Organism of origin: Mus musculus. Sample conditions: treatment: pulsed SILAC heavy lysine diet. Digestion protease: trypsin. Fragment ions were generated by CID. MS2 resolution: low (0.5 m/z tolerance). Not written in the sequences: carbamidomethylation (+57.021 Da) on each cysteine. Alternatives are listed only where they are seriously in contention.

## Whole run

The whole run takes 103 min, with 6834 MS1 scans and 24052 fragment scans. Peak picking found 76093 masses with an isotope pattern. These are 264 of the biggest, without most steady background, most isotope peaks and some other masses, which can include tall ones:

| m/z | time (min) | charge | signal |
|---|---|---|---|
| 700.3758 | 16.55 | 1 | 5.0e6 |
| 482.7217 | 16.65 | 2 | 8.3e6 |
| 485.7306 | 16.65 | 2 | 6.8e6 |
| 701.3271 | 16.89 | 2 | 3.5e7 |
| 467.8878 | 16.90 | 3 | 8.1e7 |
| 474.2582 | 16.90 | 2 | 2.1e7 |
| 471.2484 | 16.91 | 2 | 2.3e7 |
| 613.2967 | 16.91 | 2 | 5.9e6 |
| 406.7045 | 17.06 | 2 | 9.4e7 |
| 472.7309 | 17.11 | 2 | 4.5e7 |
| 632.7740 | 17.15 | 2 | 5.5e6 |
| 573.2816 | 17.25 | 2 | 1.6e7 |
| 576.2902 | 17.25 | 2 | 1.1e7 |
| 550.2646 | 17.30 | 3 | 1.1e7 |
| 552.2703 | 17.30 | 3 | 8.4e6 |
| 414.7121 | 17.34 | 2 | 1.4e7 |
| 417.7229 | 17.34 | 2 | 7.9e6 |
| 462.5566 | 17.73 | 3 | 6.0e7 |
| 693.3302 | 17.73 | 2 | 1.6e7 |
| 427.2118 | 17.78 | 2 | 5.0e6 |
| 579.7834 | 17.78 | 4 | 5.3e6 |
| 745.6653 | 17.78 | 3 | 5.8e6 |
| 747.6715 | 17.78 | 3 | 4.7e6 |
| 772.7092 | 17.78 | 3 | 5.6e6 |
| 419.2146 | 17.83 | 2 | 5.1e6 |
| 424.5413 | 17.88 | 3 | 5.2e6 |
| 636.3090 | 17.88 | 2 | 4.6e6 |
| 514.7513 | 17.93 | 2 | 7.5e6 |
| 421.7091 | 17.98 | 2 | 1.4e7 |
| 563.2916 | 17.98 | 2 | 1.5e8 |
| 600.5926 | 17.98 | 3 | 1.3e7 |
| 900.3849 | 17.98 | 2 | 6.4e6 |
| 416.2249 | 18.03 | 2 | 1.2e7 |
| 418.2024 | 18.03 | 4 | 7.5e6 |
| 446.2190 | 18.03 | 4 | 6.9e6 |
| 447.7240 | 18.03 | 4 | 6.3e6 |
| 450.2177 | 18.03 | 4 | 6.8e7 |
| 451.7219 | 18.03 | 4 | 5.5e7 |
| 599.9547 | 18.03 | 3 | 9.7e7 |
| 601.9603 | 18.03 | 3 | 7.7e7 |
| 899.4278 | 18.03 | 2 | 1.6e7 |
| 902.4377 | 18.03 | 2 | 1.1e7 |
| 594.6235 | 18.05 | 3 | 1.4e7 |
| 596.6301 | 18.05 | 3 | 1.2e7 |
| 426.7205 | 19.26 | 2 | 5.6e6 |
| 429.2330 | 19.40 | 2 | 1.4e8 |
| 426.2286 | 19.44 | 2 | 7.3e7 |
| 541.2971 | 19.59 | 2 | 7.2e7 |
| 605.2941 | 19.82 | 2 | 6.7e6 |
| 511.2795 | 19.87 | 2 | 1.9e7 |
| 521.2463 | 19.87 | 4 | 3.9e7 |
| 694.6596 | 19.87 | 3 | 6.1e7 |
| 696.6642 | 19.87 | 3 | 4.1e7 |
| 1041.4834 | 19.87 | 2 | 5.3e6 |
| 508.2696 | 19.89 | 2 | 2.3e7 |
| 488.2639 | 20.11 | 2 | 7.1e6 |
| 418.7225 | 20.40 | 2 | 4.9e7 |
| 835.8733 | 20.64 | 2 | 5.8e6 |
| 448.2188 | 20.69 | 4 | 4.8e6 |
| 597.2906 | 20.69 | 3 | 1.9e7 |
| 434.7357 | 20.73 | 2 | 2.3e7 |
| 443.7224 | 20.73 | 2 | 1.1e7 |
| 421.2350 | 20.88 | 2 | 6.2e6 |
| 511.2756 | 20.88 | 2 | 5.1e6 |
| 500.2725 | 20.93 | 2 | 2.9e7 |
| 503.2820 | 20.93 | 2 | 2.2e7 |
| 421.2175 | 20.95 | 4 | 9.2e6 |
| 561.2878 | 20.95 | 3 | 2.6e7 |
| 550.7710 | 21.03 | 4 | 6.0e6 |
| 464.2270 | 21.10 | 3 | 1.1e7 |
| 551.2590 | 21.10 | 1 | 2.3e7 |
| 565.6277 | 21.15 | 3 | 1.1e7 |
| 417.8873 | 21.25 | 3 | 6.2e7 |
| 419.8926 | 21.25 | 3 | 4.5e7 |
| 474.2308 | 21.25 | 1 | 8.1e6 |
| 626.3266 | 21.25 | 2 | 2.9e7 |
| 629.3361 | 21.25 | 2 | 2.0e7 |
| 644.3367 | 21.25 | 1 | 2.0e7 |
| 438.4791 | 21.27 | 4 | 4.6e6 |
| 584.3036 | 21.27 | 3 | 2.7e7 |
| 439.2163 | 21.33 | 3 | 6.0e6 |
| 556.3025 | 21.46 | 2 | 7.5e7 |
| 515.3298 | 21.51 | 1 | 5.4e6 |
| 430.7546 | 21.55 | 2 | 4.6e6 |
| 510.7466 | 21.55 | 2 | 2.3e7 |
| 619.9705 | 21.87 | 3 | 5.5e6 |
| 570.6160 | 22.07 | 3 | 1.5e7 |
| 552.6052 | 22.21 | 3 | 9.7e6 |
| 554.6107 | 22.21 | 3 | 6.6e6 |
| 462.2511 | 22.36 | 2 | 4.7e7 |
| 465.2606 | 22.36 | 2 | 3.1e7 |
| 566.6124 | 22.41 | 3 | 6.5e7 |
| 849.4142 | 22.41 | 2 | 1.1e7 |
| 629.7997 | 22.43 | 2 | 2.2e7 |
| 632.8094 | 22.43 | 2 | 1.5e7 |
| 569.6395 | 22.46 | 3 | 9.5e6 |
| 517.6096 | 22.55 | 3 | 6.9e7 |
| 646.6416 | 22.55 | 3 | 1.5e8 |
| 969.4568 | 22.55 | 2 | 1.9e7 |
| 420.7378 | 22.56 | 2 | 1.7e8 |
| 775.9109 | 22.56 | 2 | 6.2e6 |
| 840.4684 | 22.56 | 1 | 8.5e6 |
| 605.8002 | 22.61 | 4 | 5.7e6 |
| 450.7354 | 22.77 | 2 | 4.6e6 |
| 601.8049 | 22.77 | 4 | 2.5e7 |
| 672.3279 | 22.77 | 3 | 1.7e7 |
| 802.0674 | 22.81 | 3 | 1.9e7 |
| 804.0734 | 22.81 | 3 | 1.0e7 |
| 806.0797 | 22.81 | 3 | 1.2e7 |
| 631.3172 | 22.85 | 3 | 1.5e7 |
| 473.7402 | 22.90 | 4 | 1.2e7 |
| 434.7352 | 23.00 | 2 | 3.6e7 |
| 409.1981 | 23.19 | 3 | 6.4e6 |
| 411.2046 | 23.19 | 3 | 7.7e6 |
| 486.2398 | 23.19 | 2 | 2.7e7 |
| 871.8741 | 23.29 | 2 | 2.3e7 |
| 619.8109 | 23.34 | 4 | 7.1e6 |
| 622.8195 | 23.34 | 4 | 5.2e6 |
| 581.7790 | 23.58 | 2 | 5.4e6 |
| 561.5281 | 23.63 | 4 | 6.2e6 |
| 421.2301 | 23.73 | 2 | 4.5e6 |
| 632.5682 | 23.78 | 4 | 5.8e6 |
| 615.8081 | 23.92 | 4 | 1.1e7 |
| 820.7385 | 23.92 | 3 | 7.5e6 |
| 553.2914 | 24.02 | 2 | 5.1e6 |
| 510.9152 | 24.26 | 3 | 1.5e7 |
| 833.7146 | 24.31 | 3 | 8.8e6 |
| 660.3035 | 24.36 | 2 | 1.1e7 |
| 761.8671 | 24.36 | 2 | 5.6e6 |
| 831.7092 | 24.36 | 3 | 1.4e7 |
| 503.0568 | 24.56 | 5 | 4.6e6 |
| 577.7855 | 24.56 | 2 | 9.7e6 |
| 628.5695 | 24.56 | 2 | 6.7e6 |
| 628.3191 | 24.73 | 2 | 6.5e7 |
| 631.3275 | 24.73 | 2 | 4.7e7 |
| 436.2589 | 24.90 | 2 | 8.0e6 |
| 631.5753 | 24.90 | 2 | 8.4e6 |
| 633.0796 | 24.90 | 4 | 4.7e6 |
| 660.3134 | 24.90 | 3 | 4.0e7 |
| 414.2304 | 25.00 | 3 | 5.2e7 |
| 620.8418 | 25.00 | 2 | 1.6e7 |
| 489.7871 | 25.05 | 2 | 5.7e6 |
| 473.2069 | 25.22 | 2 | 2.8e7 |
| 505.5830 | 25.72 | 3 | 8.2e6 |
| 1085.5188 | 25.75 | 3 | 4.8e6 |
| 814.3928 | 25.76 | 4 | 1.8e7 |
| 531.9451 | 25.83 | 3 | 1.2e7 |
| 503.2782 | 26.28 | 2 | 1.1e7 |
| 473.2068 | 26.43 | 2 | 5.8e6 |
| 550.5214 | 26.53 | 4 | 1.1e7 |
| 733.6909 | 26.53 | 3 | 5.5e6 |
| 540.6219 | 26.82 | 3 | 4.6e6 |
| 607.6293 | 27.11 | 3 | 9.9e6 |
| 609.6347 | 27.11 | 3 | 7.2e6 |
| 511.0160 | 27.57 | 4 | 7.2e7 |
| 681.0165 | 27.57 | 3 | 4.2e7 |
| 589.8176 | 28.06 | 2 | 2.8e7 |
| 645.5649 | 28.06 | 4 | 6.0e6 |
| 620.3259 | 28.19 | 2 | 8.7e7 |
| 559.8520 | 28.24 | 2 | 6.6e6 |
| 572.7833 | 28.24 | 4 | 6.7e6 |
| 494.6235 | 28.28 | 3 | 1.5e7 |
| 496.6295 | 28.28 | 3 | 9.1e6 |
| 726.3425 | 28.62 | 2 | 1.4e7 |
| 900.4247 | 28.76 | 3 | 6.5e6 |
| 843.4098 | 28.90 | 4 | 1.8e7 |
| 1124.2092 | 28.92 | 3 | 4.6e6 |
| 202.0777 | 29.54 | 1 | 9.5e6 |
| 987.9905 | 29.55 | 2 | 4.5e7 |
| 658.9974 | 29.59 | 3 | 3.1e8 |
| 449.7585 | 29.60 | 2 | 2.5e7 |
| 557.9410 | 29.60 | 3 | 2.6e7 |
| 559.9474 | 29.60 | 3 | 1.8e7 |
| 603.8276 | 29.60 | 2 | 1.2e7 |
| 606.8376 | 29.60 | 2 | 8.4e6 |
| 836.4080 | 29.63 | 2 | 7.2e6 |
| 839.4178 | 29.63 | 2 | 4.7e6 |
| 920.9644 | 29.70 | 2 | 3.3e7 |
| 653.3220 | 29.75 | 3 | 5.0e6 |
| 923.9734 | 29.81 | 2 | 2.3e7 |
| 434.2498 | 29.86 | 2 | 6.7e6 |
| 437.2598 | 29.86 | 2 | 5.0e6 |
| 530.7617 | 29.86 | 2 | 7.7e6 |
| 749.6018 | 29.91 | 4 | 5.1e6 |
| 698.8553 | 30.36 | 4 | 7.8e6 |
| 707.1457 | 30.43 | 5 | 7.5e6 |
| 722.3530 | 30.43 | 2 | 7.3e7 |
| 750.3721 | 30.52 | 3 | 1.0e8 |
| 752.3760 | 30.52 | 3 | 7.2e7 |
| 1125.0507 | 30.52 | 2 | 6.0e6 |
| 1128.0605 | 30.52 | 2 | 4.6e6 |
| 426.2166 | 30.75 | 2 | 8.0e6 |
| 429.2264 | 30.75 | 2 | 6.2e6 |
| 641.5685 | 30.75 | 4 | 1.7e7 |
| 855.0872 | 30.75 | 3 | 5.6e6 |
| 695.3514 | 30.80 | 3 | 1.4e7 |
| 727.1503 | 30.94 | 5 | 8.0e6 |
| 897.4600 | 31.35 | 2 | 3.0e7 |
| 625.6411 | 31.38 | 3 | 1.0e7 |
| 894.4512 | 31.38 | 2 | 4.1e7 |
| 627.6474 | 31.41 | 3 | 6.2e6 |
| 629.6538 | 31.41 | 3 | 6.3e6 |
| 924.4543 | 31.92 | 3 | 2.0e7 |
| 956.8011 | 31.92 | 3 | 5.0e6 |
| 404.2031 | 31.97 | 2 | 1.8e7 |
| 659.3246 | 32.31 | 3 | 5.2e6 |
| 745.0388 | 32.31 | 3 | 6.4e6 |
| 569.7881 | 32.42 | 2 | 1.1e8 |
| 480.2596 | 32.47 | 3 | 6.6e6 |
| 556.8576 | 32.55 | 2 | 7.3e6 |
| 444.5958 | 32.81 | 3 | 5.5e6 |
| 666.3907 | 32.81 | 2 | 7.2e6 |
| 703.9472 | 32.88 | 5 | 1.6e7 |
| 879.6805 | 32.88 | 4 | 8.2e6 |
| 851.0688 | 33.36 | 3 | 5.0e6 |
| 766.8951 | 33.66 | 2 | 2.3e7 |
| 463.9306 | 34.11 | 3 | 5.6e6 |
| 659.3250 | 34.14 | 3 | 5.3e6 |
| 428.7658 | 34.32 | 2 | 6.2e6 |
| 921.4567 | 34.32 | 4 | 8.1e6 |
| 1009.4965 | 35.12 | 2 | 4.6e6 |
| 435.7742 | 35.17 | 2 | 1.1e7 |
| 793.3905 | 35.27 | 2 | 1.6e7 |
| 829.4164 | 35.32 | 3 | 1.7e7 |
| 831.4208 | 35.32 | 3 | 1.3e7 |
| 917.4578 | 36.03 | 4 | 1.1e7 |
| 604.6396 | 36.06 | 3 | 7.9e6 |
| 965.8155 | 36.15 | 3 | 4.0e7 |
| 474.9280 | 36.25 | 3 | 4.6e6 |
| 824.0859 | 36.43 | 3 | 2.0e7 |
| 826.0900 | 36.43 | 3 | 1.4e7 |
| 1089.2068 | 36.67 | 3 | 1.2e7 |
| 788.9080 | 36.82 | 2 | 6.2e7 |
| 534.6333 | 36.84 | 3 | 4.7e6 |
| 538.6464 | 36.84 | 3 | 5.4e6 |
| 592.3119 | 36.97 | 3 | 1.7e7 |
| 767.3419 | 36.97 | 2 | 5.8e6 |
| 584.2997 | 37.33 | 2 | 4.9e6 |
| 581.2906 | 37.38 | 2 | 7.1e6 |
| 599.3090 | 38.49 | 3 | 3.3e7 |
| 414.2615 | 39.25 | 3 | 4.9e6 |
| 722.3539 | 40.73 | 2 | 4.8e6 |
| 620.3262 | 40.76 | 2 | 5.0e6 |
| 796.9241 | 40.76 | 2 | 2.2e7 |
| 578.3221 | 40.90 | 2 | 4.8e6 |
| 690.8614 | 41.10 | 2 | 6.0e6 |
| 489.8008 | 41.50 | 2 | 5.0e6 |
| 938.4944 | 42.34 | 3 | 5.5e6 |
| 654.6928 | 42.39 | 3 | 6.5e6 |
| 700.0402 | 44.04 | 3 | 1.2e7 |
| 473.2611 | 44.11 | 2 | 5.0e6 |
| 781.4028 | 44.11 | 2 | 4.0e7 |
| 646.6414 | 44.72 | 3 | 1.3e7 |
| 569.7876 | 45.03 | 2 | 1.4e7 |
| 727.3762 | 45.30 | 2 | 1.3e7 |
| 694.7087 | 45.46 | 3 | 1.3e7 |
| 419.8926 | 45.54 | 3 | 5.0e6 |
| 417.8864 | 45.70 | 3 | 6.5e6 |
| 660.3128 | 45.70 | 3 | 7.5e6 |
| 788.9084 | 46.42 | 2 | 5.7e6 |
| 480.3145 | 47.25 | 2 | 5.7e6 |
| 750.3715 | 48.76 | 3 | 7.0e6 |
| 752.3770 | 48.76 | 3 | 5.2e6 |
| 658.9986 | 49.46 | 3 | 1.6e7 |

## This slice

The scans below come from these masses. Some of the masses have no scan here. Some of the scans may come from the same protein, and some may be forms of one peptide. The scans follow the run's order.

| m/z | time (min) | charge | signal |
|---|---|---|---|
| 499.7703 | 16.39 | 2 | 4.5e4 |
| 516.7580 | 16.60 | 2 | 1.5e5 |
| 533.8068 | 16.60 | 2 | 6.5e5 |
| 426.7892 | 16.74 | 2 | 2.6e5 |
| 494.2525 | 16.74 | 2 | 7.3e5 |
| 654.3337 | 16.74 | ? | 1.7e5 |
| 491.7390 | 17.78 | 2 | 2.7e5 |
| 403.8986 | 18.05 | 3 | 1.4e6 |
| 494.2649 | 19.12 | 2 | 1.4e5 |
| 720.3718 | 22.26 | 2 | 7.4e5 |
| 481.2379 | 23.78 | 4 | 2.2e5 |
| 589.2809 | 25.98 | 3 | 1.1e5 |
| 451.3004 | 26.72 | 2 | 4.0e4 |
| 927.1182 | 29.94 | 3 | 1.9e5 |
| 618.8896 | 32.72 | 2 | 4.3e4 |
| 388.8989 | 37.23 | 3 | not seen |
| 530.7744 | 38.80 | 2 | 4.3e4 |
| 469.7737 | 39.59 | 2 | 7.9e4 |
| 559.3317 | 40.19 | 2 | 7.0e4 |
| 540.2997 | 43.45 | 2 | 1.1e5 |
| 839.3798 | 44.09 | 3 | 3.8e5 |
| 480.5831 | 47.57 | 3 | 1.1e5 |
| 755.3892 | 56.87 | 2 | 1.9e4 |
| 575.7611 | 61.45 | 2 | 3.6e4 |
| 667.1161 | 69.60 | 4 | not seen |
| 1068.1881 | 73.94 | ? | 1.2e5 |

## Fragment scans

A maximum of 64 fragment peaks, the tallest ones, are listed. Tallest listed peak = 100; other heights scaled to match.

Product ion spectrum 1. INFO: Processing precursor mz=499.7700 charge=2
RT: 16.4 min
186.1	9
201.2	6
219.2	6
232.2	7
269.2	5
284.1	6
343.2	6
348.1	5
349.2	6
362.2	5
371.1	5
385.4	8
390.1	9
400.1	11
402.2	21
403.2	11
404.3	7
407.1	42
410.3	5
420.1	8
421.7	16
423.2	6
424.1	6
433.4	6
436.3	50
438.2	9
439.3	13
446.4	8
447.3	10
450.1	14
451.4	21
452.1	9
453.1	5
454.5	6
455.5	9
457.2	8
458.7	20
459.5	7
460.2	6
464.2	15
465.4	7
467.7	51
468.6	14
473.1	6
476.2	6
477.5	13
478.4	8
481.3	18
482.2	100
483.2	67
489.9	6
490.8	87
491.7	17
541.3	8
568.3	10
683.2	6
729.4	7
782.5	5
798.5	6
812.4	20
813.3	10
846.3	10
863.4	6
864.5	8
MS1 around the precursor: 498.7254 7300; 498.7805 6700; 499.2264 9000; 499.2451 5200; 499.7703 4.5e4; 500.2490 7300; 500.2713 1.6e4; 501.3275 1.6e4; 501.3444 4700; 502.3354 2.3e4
Peak assignments: 568.3 is y4, 798.5 is y6 +DD, 464.2 is y7(2+) +E, 201.2 is b2 +AE, 846.3 is b7, 269.2 is y2-H2O, 490.8 is parent-H2O(2+)
Candidate: AEDDM(+15.99)K(+6.02)K(+6.02)K(+6.02)
Confidence: moderate
Source protein: Troponin T, fast skeletal muscle (Tnnt3, Q9QZ47), if the peptide is right

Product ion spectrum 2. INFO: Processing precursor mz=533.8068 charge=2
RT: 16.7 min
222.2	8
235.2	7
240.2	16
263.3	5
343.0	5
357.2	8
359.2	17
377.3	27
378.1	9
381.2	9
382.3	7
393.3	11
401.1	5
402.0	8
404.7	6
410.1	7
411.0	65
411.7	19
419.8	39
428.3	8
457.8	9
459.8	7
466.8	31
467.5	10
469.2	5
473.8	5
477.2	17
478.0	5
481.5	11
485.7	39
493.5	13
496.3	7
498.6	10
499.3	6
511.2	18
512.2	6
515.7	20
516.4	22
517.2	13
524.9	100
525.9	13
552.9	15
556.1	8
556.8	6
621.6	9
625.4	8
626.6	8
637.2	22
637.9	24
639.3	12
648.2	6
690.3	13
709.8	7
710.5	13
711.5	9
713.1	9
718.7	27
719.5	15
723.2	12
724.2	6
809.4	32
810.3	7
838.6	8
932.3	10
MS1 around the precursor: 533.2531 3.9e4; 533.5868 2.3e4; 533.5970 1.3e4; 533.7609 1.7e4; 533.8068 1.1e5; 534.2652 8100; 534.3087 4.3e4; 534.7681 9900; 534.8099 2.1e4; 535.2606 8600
Peak assignments: 240.2 is y2 +SK(+6.02), 377.3 is y3 +H, 511.2 is y4 +K(+6.02), 639.3 is y5 +Q, 710.5 is y6 +A, 838.6 is y7 +Q, 419.8 is y7(2+), 477.2 is y8(2+) +D, 357.2 is b3 +IDQ, 428.3 is b4 +A, 556.1 is b5 +Q, 690.3 is b6 +K(+6.02), 359.2 is y3-H2O, 410.1 is b4-H2O, 809.4 is b7-H2O, 524.9 is parent-H2O(2+), 378.1 is y3 13C, 512.2 is y4 13C
Candidate: IDQAQK(+6.02)HSK(+6.02)
Confidence: very strong
Source protein: Troponin T, fast skeletal muscle (Tnnt3, Q9QZ47)

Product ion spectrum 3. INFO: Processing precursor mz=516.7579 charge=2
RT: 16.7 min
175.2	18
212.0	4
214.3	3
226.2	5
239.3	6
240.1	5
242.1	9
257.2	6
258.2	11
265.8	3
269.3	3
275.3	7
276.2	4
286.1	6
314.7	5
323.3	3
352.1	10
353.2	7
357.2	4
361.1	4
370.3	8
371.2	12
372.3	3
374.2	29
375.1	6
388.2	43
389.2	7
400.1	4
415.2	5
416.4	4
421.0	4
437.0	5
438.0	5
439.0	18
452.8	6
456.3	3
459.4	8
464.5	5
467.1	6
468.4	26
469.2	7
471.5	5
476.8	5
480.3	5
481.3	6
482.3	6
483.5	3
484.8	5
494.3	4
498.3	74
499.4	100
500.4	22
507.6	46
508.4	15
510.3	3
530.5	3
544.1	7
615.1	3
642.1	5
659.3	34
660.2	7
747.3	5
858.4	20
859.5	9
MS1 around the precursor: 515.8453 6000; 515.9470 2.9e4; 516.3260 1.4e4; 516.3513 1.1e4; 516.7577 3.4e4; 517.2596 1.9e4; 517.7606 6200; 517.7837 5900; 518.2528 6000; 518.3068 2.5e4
Peak assignments: 175.2 is y1 +R, 374.2 is y3 +AK, 747.3 is y6 +EED, 439.0 is y7(2+) +E, 415.2 is b3 +REE, 659.3 is b5 +ED, 858.4 is b7 +AK, 357.2 is y3-NH3, 258.2 is a2, 507.6 is parent-H2O(2+), 375.1 is y3 13C, 660.2 is b5 13C, 859.5 is b7 13C
Candidate: REEEDAKR
Confidence: very strong
Source protein: Troponin T, fast skeletal muscle (Tnnt3, Q9QZ47)

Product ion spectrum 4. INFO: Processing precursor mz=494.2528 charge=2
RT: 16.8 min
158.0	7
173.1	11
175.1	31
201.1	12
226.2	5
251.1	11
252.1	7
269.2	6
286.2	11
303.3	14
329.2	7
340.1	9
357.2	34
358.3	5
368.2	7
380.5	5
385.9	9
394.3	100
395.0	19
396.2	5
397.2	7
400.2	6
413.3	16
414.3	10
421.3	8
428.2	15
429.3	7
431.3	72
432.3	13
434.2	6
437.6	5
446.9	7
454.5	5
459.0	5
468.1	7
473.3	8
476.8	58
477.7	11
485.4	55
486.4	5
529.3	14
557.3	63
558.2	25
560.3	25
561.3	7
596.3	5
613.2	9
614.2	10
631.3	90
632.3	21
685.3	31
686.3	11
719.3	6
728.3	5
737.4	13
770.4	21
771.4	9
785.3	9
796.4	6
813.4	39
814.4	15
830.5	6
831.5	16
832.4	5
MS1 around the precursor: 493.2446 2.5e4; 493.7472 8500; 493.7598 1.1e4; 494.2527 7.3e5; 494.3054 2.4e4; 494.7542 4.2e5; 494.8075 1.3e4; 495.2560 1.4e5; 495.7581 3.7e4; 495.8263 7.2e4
Peak assignments: 175.1 is y1 +R, 303.3 is y2 +Q, 431.3 is y3 +Q, 560.3 is y4 +E, 631.3 is y5 +A, 394.3 is y6(2+) +R, 201.1 is b2 +AE, 357.2 is b3 +R, 428.2 is b4 +A, 557.3 is b5 +E, 685.3 is b6 +Q, 813.4 is b7 +Q, 158.0 is y1-NH3, 286.2 is y2-NH3, 413.3 is y3-H2O, 770.4 is y6-NH3, 340.1 is b3-NH3, 796.4 is b7-NH3, 173.1 is a2, 329.2 is a3, 529.3 is a5, 485.4 is parent-H2O(2+), 358.3 is b3 13C, 432.3 is y3 13C, 558.2 is b5 13C, 561.3 is y4 13C, 632.3 is y5 13C, 686.3 is b6 13C, 771.4 is y6-NH3 13C, 814.4 is b7 13C
Candidate: AERAEQQR
Confidence: very strong
Source protein: Troponin T, fast skeletal muscle (Tnnt3, Q9QZ47) (or a close relative)

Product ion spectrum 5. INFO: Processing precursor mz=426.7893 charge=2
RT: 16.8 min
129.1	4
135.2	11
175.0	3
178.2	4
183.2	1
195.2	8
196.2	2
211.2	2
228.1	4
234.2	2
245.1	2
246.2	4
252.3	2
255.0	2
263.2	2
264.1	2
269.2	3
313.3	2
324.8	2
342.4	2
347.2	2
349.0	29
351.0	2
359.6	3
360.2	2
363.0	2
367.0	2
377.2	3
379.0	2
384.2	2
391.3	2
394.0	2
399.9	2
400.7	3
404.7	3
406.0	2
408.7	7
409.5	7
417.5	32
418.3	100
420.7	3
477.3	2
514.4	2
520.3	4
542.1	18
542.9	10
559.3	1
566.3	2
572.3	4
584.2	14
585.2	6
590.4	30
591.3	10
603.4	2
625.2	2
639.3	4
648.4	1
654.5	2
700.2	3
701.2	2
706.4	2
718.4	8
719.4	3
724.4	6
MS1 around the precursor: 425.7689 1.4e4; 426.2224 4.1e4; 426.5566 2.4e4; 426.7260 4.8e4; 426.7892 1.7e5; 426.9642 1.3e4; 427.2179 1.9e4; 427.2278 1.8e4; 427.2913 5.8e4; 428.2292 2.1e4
Peak assignments: 590.4 is y5, 724.4 is y6 +K(+6.02), 572.3 is b5, 135.2 is y1-H2O, 377.2 is y3-NH3, 246.2 is b2-NH3, 417.5 is parent-H2O(2+), 591.3 is y5 13C
Candidate: QK(+6.02)PVLQK(+6.02)
Confidence: very strong
Source protein: 2-oxoglutarate dehydrogenase complex component E1 (Ogdh, Q60597)

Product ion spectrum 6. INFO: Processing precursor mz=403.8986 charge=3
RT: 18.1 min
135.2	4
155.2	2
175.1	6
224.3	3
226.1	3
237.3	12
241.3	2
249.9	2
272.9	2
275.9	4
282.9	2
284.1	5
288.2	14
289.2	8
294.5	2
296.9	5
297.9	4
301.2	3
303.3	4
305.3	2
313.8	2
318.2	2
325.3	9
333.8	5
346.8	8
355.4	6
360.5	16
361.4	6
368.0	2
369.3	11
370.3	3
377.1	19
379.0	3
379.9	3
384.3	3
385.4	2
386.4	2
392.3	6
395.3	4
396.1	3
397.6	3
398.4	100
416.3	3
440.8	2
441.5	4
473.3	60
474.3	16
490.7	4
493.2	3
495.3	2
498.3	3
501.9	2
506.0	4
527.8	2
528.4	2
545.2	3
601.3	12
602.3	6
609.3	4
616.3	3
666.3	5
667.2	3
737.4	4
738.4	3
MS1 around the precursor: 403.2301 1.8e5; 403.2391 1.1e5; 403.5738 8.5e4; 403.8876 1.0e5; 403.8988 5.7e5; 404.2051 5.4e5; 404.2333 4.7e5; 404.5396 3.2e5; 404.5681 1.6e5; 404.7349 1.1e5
Peak assignments: 175.1 is y1 +R, 473.3 is y4 +P(+15.99)GK, 237.3 is y4(2+), 601.3 is y6 +GA, 384.3 is b4, 609.3 is b6 +PQ, 666.3 is b7 +G, 737.4 is b8 +A, 369.3 is b8(2+), 360.5 is b8-H2O(2+) or b8-NH3(2+), 474.3 is y4 13C, 602.3 is y6 13C, 667.2 is b7 13C
Candidate: GRLGPQGAP(+15.99)GKR
Confidence: moderate
Source protein: Collagen alpha-2(V) chain (Col5a2, Q3U962), if the peptide is right

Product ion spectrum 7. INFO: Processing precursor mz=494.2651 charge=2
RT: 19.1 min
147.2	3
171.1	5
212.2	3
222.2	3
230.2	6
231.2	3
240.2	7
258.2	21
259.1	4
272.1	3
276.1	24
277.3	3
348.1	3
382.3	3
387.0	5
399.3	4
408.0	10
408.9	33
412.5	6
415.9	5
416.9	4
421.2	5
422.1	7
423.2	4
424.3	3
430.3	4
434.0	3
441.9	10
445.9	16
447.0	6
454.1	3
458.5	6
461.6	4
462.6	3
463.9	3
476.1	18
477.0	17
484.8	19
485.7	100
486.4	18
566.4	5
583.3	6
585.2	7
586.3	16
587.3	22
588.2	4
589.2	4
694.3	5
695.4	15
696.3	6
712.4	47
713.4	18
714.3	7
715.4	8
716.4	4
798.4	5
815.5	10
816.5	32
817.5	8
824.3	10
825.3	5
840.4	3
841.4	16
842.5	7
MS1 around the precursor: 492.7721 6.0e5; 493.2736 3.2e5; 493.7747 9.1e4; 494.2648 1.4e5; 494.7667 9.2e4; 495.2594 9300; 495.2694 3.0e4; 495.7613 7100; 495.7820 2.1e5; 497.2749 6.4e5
Peak assignments: 147.2 is y1 +K, 276.1 is y2 +E, 476.1 is y4 +AE, 399.3 is b3 +QNR, 583.3 is b5 +LA, 712.4 is b6 +E, 841.4 is b7 +E, 258.2 is y2-H2O, 566.4 is b5-NH3, 694.3 is b6-H2O, 695.4 is b6-NH3, 824.3 is b7-NH3, 485.7 is parent-H2O(2+), 696.3 is b6-NH3 13C, 713.4 is b6 13C, 825.3 is b7-NH3 13C
Candidate: QNRLAEEK
Confidence: very strong
Source protein: Troponin T, fast skeletal muscle (Tnnt3, Q9QZ47)

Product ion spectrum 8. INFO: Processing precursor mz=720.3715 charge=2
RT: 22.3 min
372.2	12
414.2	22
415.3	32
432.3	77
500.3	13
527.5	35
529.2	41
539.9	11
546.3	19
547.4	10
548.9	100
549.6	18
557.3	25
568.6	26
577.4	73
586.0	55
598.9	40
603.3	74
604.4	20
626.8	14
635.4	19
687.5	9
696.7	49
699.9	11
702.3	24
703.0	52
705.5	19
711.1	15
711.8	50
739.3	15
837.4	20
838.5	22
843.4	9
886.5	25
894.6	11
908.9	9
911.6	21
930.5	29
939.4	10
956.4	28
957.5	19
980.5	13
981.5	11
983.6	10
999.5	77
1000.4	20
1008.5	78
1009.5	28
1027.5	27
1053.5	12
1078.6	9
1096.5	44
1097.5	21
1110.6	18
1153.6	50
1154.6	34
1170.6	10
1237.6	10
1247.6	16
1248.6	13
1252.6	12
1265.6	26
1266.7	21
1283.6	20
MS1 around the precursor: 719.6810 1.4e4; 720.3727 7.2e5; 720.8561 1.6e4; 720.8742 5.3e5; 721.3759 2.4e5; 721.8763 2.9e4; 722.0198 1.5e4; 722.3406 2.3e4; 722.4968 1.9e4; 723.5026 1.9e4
Peak assignments: 432.3 is y4, 546.3 is y5 +N, 603.3 is y6 +G, 557.3 is y11(2+), 1170.6 is y12 +G, 586.0 is y12(2+), 635.4 is y13(2+) +V, 837.4 is b9, 894.6 is b10 +G, 1008.5 is b11 +N, 1265.6 is b14 +P(+15.99)GS, 414.2 is y4-H2O, 886.5 is y9-NH3, 1252.6 is y13-NH3, 1247.6 is b14-H2O, 711.8 is parent-H2O(2+), 604.4 is y6 13C, 1009.5 is b11 13C, 1266.7 is b14 13C
Candidate: GLVGPP(+15.99)GSRGNP(+15.99)GSR
Confidence: weak
Other contenders: GLVGP(+15.99)PGSRGNP(+15.99)GSR (very weak)
The site of the modification is ambiguous.
Source protein: Collagen alpha-2(V) chain (Col5a2, Q3U962), if the peptide is right

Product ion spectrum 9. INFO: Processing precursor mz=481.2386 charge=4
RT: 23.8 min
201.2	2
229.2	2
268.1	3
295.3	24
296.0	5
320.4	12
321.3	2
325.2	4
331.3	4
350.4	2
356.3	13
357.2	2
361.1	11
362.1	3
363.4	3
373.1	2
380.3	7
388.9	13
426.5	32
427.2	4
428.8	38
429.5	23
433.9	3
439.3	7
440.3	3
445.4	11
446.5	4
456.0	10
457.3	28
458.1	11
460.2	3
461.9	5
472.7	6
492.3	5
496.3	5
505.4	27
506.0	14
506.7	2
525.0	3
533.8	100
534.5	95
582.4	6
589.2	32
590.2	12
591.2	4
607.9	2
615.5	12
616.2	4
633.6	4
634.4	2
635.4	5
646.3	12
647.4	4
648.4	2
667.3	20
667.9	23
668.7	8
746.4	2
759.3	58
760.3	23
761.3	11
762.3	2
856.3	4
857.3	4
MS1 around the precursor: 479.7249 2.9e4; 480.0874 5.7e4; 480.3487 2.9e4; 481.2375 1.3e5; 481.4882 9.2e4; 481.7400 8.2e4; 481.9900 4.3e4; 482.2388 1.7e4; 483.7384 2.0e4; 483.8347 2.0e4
Peak assignments: 361.1 is y3 +GER, 492.3 is y4 +M, 589.2 is y5 +P, 295.3 is y5(2+), 646.3 is y6 +G, 759.3 is y7 +P(+15.99), 856.3 is y8 +P, 428.8 is y8(2+), 457.3 is y9(2+) +G, 506.7 is y10(2+) +V, 320.4 is b6(2+), 456.0 is b9(2+) +P(+15.99)GT, 505.4 is b10(2+) +V, 533.8 is b11(2+) +G, 356.3 is b11(3+), 582.4 is b12(2+) +P, 426.5 is b13(3+) +P(+15.99), 667.3 is b14(2+) +G, 445.4 is b14(3+), 362.1 is y3 13C, 590.2 is y5 13C, 647.4 is y6 13C, 760.3 is y7 13C
Candidate: RGPRGDP(+15.99)GTVGPP(+15.99)GPMGER
Confidence: moderate
Source protein: Collagen alpha-2(V) chain (Col5a2, Q3U962), if the peptide is right

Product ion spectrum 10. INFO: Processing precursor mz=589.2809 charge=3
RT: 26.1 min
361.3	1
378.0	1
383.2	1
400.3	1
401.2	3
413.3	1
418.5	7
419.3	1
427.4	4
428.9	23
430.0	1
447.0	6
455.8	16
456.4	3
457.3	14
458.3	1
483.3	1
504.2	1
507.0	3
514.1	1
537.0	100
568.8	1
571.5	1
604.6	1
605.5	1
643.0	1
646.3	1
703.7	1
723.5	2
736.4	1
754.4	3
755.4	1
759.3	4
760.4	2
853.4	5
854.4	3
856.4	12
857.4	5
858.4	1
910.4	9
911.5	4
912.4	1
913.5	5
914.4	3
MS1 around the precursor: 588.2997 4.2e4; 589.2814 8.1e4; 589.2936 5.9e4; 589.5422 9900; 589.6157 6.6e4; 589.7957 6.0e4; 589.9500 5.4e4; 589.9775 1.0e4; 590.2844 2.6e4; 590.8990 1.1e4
Peak assignments: 759.3 is y7, 856.4 is y8 +P, 428.9 is y8(2+), 913.5 is y9 +G, 457.3 is y9(2+), 507.0 is y10(2+) +V, 754.4 is b8, 853.4 is b9 +V, 427.4 is b9(2+), 910.4 is b10 +G, 455.8 is b10(2+), 755.4 is b8 13C, 760.4 is y7 13C, 854.4 is b9 13C, 857.4 is y8 13C, 911.5 is b10 13C, 914.4 is y9 13C
Candidate: GPRGDP(+15.99)GTVGPP(+15.99)GPMGER
Confidence: very weak
Source protein: Collagen alpha-2(V) chain (Col5a2, Q3U962), if the peptide is right

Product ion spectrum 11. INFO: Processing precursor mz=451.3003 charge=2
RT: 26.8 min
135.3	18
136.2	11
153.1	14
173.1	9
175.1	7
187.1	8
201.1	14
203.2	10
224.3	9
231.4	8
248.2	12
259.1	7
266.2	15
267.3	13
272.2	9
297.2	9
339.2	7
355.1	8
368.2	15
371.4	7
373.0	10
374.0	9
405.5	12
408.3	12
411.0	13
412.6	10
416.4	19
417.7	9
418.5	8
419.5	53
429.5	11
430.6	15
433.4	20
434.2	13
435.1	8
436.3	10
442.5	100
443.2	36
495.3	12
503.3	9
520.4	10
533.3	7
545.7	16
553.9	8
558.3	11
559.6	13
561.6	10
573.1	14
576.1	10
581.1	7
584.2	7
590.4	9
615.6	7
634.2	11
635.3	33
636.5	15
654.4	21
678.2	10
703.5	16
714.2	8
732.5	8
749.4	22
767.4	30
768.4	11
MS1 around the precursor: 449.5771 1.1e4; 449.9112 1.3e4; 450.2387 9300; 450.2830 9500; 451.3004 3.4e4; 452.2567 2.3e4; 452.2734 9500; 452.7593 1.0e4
Peak assignments: 153.1 is y1 +K(+6.02), 408.3 is y4 +ALA, 654.4 is y6 +M(+15.99)V, 767.4 is y7 +L, 248.2 is b2 +K(+6.02)L, 732.5 is b7-NH3, 442.5 is parent-H2O(2+), 443.2 is parent-NH3(2+), 768.4 is y7 13C
Candidate: K(+6.02)LM(+15.99)VALAK(+6.02)
Confidence: strong
Source protein: Annexin A2 (Anxa2, P07356)

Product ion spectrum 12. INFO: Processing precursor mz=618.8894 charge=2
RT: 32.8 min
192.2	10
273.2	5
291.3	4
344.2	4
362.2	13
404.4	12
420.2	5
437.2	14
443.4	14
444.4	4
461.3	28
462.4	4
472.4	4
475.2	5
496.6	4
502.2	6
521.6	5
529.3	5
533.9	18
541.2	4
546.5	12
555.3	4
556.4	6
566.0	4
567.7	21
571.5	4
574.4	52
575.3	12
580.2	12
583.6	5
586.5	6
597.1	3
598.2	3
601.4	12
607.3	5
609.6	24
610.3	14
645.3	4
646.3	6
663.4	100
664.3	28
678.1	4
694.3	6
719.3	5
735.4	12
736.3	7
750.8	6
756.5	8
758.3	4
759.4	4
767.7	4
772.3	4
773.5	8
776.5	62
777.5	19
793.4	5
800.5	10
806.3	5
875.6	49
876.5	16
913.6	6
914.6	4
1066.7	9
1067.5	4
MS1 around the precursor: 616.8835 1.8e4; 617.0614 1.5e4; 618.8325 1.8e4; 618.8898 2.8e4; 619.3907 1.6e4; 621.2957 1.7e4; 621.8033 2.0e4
Peak assignments: 437.2 is y4, 663.4 is y6 +PE, 776.5 is y7 +I, 875.6 is y8 +V, 1066.7 is y10 +GK(+6.02), 533.9 is y10(2+), 362.2 is b4, 461.3 is b5 +V, 574.4 is b6 +I, 800.5 is b8 +PE, 913.6 is b9 +L, 420.2 is y4-NH3, 645.3 is y6-H2O, 646.3 is y6-NH3, 758.3 is y7-H2O, 759.4 is y7-NH3, 344.2 is b4-H2O, 443.4 is b5-H2O, 556.4 is b6-H2O, 462.4 is b5 13C, 575.3 is b6 13C, 664.3 is y6 13C, 777.5 is y7 13C, 876.5 is y8 13C, 914.6 is b9 13C
Candidate: AVGK(+6.02)VIPELNGK(+6.02)
Confidence: very strong
Source protein: Glyceraldehyde-3-phosphate dehydrogenase (Gapdh, P16858)

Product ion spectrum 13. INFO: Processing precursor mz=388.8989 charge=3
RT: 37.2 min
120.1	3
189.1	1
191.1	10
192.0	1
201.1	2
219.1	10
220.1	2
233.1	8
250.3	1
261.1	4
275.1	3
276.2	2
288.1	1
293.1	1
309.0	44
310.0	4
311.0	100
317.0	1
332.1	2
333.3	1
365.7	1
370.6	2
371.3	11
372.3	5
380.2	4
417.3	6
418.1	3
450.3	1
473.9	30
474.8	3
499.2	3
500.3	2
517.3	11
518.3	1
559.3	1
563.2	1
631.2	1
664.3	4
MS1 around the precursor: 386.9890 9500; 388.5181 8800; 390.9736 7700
Peak assignments: 417.3 is y8(2+), 473.9 is y9(2+) +I, 219.1 is b2 +AF, 332.1 is b3 +I, 201.1 is b2-H2O, 371.3 is b4-H2O, 191.1 is a2, 120.1 is F immonium
Candidate: AFIGFEGVK(+6.02)GK(+6.02)
Confidence: weak
Source protein: Desmoplakin (Dsp, E9Q557), if the peptide is right

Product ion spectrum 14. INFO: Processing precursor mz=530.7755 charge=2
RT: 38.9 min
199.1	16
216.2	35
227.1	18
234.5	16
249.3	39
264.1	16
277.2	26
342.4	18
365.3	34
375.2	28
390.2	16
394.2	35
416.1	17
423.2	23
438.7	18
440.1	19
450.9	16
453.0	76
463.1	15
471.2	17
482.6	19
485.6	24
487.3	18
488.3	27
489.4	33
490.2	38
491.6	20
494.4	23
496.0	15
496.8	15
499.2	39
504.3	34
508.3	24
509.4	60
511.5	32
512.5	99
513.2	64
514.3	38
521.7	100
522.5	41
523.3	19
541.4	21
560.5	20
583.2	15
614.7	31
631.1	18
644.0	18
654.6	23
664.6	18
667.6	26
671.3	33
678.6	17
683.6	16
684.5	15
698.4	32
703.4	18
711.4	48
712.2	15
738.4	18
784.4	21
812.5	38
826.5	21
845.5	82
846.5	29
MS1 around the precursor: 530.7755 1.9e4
Peak assignments: 394.2 is y3 +LQK(+6.02), 541.4 is y4 +F, 711.4 is y6 +GL, 826.5 is y7 +D, 264.1 is y2-NH3, 521.7 is parent-H2O(2+), 712.2 is y6 13C
Candidate: M(+15.99)SDGLFLQK(+6.02)
Confidence: weak
Source protein: Isocitrate dehydrogenase [NAD] subunit alpha, mitochondrial (Idh3a, Q9D6R2), if the peptide is right

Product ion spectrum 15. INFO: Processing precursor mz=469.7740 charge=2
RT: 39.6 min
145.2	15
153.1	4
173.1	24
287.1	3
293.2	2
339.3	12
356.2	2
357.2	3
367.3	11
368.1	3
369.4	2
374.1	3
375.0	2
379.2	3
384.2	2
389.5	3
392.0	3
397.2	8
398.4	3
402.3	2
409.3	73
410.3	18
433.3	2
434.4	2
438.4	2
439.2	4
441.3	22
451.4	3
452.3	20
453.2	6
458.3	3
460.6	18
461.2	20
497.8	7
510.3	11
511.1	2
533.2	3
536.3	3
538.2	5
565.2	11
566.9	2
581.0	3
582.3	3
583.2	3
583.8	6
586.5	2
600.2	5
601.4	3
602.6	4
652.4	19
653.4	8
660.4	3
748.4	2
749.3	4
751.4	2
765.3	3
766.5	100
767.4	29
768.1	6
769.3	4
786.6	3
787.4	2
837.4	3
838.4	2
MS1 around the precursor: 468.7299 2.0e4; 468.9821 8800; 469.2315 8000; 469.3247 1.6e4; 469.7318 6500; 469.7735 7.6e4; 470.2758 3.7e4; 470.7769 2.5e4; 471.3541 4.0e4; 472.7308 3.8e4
Peak assignments: 153.1 is y1 +K(+6.02), 339.3 is y2 +W, 452.3 is y3 +L, 565.2 is y4 +L, 652.4 is y5 +S, 766.5 is y6 +N, 837.4 is y7 +A, 173.1 is b2 +TA, 287.1 is b3 +N, 374.1 is b4 +S, 600.2 is b6 +LL, 748.4 is y6-H2O, 749.3 is y6-NH3, 356.2 is b4-H2O, 357.2 is b4-NH3, 582.3 is b6-H2O, 145.2 is a2, 460.6 is parent-H2O(2+), 453.2 is y3 13C, 653.4 is y5 13C, 767.4 is y6 13C, 838.4 is y7 13C
Candidate: TANSLLWK(+6.02)
Confidence: very strong
Source protein: Carboxylesterase 1D (Ces1d, Q8VCT4)

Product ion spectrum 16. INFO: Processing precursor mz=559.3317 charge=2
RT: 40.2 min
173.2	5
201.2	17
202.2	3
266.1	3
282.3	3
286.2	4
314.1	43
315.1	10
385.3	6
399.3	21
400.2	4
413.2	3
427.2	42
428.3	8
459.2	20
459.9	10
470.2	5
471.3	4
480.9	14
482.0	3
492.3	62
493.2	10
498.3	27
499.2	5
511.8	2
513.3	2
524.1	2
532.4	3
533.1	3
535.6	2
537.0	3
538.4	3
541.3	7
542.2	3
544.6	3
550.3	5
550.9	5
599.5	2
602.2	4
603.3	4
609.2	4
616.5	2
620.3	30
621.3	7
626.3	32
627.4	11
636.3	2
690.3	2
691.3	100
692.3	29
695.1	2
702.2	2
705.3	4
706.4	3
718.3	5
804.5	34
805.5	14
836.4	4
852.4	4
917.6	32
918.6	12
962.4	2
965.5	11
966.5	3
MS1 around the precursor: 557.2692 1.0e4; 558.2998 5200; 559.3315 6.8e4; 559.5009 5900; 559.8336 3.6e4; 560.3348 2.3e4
Peak assignments: 266.1 is y2 +LK(+6.02), 492.3 is y4 +PE, 620.3 is y5 +Q, 691.3 is y6 +A, 804.5 is y7 +I, 917.6 is y8 +L, 459.2 is y8(2+), 201.2 is b2 +AE, 314.1 is b3 +L, 427.2 is b4 +I, 498.3 is b5 +A, 626.3 is b6 +Q, 852.4 is b8 +PE, 965.5 is b9 +L, 603.3 is y5-NH3, 705.3 is b7-H2O, 173.2 is a2, 286.2 is a3, 399.3 is a4, 550.3 is parent-H2O(2+), 428.3 is b4 13C, 493.2 is y4 13C, 499.2 is b5 13C, 621.3 is y5 13C, 627.4 is b6 13C, 692.3 is y6 13C, 805.5 is y7 13C, 918.6 is y8 13C, 966.5 is b9 13C
Candidate: AELIAQPELK(+6.02)
Confidence: very strong
Source protein: Desmoplakin (Dsp, E9Q557)

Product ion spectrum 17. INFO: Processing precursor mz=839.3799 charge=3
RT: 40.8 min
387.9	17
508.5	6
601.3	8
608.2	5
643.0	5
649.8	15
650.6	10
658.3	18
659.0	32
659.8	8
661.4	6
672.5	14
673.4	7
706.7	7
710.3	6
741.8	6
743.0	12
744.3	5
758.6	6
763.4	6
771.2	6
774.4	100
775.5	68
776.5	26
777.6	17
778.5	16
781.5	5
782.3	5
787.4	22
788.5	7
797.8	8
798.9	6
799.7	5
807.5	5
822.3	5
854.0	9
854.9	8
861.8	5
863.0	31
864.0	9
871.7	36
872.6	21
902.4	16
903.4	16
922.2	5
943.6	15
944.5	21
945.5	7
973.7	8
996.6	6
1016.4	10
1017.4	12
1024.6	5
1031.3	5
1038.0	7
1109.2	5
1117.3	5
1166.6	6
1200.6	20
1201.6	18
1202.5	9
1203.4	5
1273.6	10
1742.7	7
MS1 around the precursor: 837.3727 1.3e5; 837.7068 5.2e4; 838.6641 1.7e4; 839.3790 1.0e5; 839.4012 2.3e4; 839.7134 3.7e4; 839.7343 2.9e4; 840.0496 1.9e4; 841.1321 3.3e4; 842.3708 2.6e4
Peak assignments: 1017.4 is y10, 922.2 is y19(2+), 774.4 is a8, 658.3 is y13(2+) or b14(2+)
Candidate: VSAASPCEPGTSGLSPGSTSHPSCGK with an M+1 precursor
Confidence: weak
Other contenders: WDQAPNGFDNGDEFFTSQVGRK with an M+1 precursor (very weak)
Different peptides fit this precursor.
Source protein: DNA polymerase iota (Poli, Q6R3M4), if the peptide is right

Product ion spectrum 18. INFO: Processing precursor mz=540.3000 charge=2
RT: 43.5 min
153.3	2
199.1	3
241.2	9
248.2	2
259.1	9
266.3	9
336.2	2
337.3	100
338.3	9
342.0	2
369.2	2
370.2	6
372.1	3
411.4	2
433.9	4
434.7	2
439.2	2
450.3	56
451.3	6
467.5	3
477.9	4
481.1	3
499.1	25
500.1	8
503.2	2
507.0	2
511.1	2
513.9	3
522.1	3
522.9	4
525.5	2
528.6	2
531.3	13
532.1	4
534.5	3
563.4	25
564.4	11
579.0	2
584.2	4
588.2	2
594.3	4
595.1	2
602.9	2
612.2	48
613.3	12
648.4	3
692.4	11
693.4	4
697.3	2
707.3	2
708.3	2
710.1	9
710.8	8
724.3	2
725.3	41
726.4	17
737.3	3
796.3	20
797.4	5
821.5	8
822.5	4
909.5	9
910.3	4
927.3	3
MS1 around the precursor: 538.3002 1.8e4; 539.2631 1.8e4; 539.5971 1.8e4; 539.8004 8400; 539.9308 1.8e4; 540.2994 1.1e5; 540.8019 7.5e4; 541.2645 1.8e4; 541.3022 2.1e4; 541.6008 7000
Peak assignments: 266.3 is y2 +LK(+6.02), 337.3 is y3 +A, 450.3 is y4 +I, 563.4 is y5 +L, 692.4 is y6 +E, 821.5 is y7 +E, 259.1 is b2 +EE, 241.2 is b2-H2O, 370.2 is b3-H2O, 499.1 is b4-H2O, 612.2 is b5-H2O, 725.3 is b6-H2O, 796.3 is b7-H2O, 909.5 is b8-H2O, 531.3 is parent-H2O(2+), 451.3 is y4 13C, 500.1 is b4-H2O 13C, 564.4 is y5 13C, 613.3 is b5-H2O 13C, 693.4 is y6 13C, 726.4 is b6-H2O 13C, 797.4 is b7-H2O 13C, 822.5 is y7 13C, 910.3 is b8-H2O 13C
Candidate: EEEELIALK(+6.02)
Confidence: very strong
Source protein: Troponin T, fast skeletal muscle (Tnnt3, Q9QZ47) (or a close relative)

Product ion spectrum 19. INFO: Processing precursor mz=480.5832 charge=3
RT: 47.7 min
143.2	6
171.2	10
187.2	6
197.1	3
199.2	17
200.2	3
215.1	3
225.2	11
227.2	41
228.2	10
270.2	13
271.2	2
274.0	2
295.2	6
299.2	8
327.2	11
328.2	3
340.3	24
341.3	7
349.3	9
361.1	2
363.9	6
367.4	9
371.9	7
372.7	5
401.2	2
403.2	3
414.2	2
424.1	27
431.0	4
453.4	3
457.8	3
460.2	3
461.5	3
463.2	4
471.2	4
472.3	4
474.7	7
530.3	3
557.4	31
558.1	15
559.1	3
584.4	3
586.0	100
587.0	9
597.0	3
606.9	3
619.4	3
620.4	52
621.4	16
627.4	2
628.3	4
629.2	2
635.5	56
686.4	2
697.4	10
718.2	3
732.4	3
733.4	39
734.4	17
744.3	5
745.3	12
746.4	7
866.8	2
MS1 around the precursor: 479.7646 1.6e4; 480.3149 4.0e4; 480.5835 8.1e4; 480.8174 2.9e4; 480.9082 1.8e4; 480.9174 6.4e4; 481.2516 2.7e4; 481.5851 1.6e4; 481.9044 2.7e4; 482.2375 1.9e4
Peak assignments: 557.4 is y11(2+), 586.0 is y12(2+) +G, 635.5 is y13(2+) +V, 171.2 is b2 +GL, 270.2 is b3 +V, 327.2 is b4 +G, 414.2 is y4-H2O, 143.2 is a2, 299.2 is a4
Candidate: GLVGPP(+15.99)GSRGNP(+15.99)GSR
Confidence: very weak
Other contenders: GLVGP(+15.99)P(+15.99)GSRGNPGSR (very weak)
The site of the modification is ambiguous.
Source protein: Collagen alpha-2(V) chain (Col5a2, Q3U962), if the peptide is right

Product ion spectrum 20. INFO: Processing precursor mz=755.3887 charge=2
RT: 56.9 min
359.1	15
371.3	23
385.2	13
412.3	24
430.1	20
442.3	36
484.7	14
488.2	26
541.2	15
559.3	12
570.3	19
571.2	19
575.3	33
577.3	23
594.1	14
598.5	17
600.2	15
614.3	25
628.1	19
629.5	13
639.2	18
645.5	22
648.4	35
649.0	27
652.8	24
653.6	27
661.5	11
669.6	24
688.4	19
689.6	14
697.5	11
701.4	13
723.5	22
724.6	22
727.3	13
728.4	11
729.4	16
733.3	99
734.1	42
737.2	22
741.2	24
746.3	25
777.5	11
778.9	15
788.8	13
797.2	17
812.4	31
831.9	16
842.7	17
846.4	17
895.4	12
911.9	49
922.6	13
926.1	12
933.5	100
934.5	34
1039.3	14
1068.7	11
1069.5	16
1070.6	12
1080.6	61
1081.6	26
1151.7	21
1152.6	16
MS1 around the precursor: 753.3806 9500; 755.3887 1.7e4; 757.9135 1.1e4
Peak assignments: 371.3 is y3 +M(+15.99)AK(+6.02), 442.3 is y4 +A, 570.3 is y5 +Q, 733.3 is y6 +Y, 846.4 is y7 +L, 933.5 is y8 +S, 1080.6 is y9 +F, 1151.7 is y10 +A, 661.5 is y12(2+) +GL, 359.1 is b4, 430.1 is b5 +A, 577.3 is b6 +F, 777.5 is b8 +SL, 1068.7 is b10 +YQ, 412.3 is b5-H2O, 559.3 is b6-H2O, 746.3 is parent-H2O(2+), 934.5 is y8 13C, 1081.6 is y9 13C, 1152.6 is y10 13C
Candidate: STGLAFSLYQAM(+15.99)AK(+6.02)
Confidence: very strong
Source protein: Serpin H1 (Serpinh1, P19324)

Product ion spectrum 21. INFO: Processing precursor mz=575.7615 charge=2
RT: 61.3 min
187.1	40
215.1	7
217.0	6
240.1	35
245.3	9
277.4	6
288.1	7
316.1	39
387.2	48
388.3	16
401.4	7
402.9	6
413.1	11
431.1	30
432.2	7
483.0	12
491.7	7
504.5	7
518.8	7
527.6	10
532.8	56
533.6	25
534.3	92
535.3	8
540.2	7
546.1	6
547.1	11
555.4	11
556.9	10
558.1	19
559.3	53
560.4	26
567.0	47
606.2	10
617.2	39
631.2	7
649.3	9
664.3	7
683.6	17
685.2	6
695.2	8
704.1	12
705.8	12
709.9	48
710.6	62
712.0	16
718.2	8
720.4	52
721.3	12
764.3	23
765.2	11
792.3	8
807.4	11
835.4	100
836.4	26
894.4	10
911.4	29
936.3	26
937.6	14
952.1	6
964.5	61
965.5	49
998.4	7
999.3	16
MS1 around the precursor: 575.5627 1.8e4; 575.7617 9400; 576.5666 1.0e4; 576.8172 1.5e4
Peak assignments: 240.1 is y2 +SK(+6.02), 387.2 is y3 +F, 534.3 is y4 +F, 720.4 is y5 +W, 835.4 is y6 +D, 964.5 is y7 +E, 483.0 is y7(2+), 187.1 is b2 +DA, 316.1 is b3 +E, 431.1 is b4 +D, 617.2 is b5 +W, 764.3 is b6 +F, 911.4 is b7 +F, 998.4 is b8 +S, 413.1 is b4-H2O, 288.1 is a3, 567.0 is parent-H2O(2+), 388.3 is y3 13C, 432.2 is b4 13C, 535.3 is y4 13C, 721.3 is y5 13C, 765.2 is b6 13C, 836.4 is y6 13C
Candidate: DAEDWFFSK(+6.02)
Confidence: very strong
Source protein: Keratin, type I cytoskeletal 17 (Krt17, Q9QWL7) (or a close relative)

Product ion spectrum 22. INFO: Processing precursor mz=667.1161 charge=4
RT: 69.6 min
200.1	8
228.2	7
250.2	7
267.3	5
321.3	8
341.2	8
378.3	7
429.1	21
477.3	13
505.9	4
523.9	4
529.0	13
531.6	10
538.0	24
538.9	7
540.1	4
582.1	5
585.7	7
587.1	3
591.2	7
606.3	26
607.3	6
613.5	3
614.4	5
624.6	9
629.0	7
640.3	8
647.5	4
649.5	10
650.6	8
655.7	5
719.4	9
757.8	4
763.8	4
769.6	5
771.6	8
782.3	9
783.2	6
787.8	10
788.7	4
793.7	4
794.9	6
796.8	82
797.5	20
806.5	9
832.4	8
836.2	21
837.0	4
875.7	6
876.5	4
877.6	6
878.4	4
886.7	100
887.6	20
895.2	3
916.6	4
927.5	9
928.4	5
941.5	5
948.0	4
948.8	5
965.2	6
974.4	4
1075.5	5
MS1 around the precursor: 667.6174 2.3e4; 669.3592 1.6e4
Peak assignments: 250.2 is y2 +PK(+6.02), 321.3 is y3 +A, 378.3 is y4 +G, 477.3 is y5 +V, 606.3 is y6 +E, 806.5 is y8 +SL, 877.6 is y9 +A, 796.8 is y16(2+), 531.6 is y16(3+), 875.7 is y18(2+) +SA, 429.1 is b3 +FK(+6.02)M(+15.99), 538.0 is b10(2+), 895.2 is b17(2+), 719.4 is y7 or y14(2+), 832.4 is y17(2+) or b25-H2O(3+), 607.3 is y6 13C
Candidate: FK(+6.02)M(+15.99)PSFGVSAPGK(+6.02)PSLEASLEVGAPK(+6.02)
Confidence: strong
Other contenders: FK(+6.02)MP(+15.99)SFGVSAPGK(+6.02)PSLEASLEVGAPK(+6.02) (very weak)
The site of the modification is ambiguous.
Source protein: AHNAK nucleoprotein 2 (Ahnak2, A0A7N9VR94)

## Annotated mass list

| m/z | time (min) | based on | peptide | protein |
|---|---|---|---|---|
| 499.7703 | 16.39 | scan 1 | AEDDM(+15.99)K(+6.02)K(+6.02)K(+6.02) (uncertain) | Tnnt3, if the peptide is right |
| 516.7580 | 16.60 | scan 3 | REEEDAKR | Tnnt3 |
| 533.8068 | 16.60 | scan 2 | IDQAQK(+6.02)HSK(+6.02) | Tnnt3 |
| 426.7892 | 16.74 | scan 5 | QK(+6.02)PVLQK(+6.02) | Ogdh |
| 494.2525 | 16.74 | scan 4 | AERAEQQR | Tnnt3 (or a close relative) |
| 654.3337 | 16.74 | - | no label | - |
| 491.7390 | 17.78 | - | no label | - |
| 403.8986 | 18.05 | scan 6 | GRLGPQGAP(+15.99)GKR (uncertain) | Col5a2, if the peptide is right |
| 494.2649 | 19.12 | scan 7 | QNRLAEEK | Tnnt3 |
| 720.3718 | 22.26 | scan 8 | GLVGPP(+15.99)GSRGNP(+15.99)GSR (uncertain) | Col5a2, if the peptide is right |
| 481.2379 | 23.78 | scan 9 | RGPRGDP(+15.99)GTVGPP(+15.99)GPMGER (uncertain) | Col5a2, if the peptide is right |
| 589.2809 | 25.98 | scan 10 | GPRGDP(+15.99)GTVGPP(+15.99)GPMGER (only a guess) | Col5a2, if the peptide is right |
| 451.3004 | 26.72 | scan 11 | K(+6.02)LM(+15.99)VALAK(+6.02) | Anxa2 |
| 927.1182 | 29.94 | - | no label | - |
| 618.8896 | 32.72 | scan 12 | AVGK(+6.02)VIPELNGK(+6.02) | Gapdh |
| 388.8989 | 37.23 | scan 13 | AFIGFEGVK(+6.02)GK(+6.02) (uncertain) | Dsp, if the peptide is right |
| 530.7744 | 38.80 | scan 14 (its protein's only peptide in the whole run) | M(+15.99)SDGLFLQK(+6.02) (uncertain) | Idh3a, if the peptide is right (rests on one peptide) |
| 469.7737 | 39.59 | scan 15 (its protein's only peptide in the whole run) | TANSLLWK(+6.02) | Ces1d (rests on one peptide) |
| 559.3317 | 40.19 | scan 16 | AELIAQPELK(+6.02) | Dsp |
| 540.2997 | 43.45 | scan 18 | EEEELIALK(+6.02) | Tnnt3 (or a close relative) |
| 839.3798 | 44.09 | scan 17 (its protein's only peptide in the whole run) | VSAASPCEPGTSGLSPGSTSHPSCGK with an M+1 precursor (only a guess) | Poli, if the peptide is right (rests on one peptide) |
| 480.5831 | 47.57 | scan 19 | GLVGPP(+15.99)GSRGNP(+15.99)GSR (only a guess) | Col5a2, if the peptide is right |
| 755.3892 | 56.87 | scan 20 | STGLAFSLYQAM(+15.99)AK(+6.02) | Serpinh1 |
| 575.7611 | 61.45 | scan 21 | DAEDWFFSK(+6.02) | Krt17 (or a close relative) |
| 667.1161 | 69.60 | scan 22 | FK(+6.02)M(+15.99)PSFGVSAPGK(+6.02)PSLEASLEVGAPK(+6.02) (site uncertain) | Ahnak2 |
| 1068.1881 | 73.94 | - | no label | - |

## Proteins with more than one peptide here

- Scans 2, 3, 4, 7 and 18: 5 peptides of Troponin T, fast skeletal muscle (Tnnt3, Q9QZ47). These scans cover residues 99-107, 115-122, 132-139, 142-149 and 249-257 of its 272 residues. 2 of the peptides could also come from a close relative. Scan 1 may belong here too.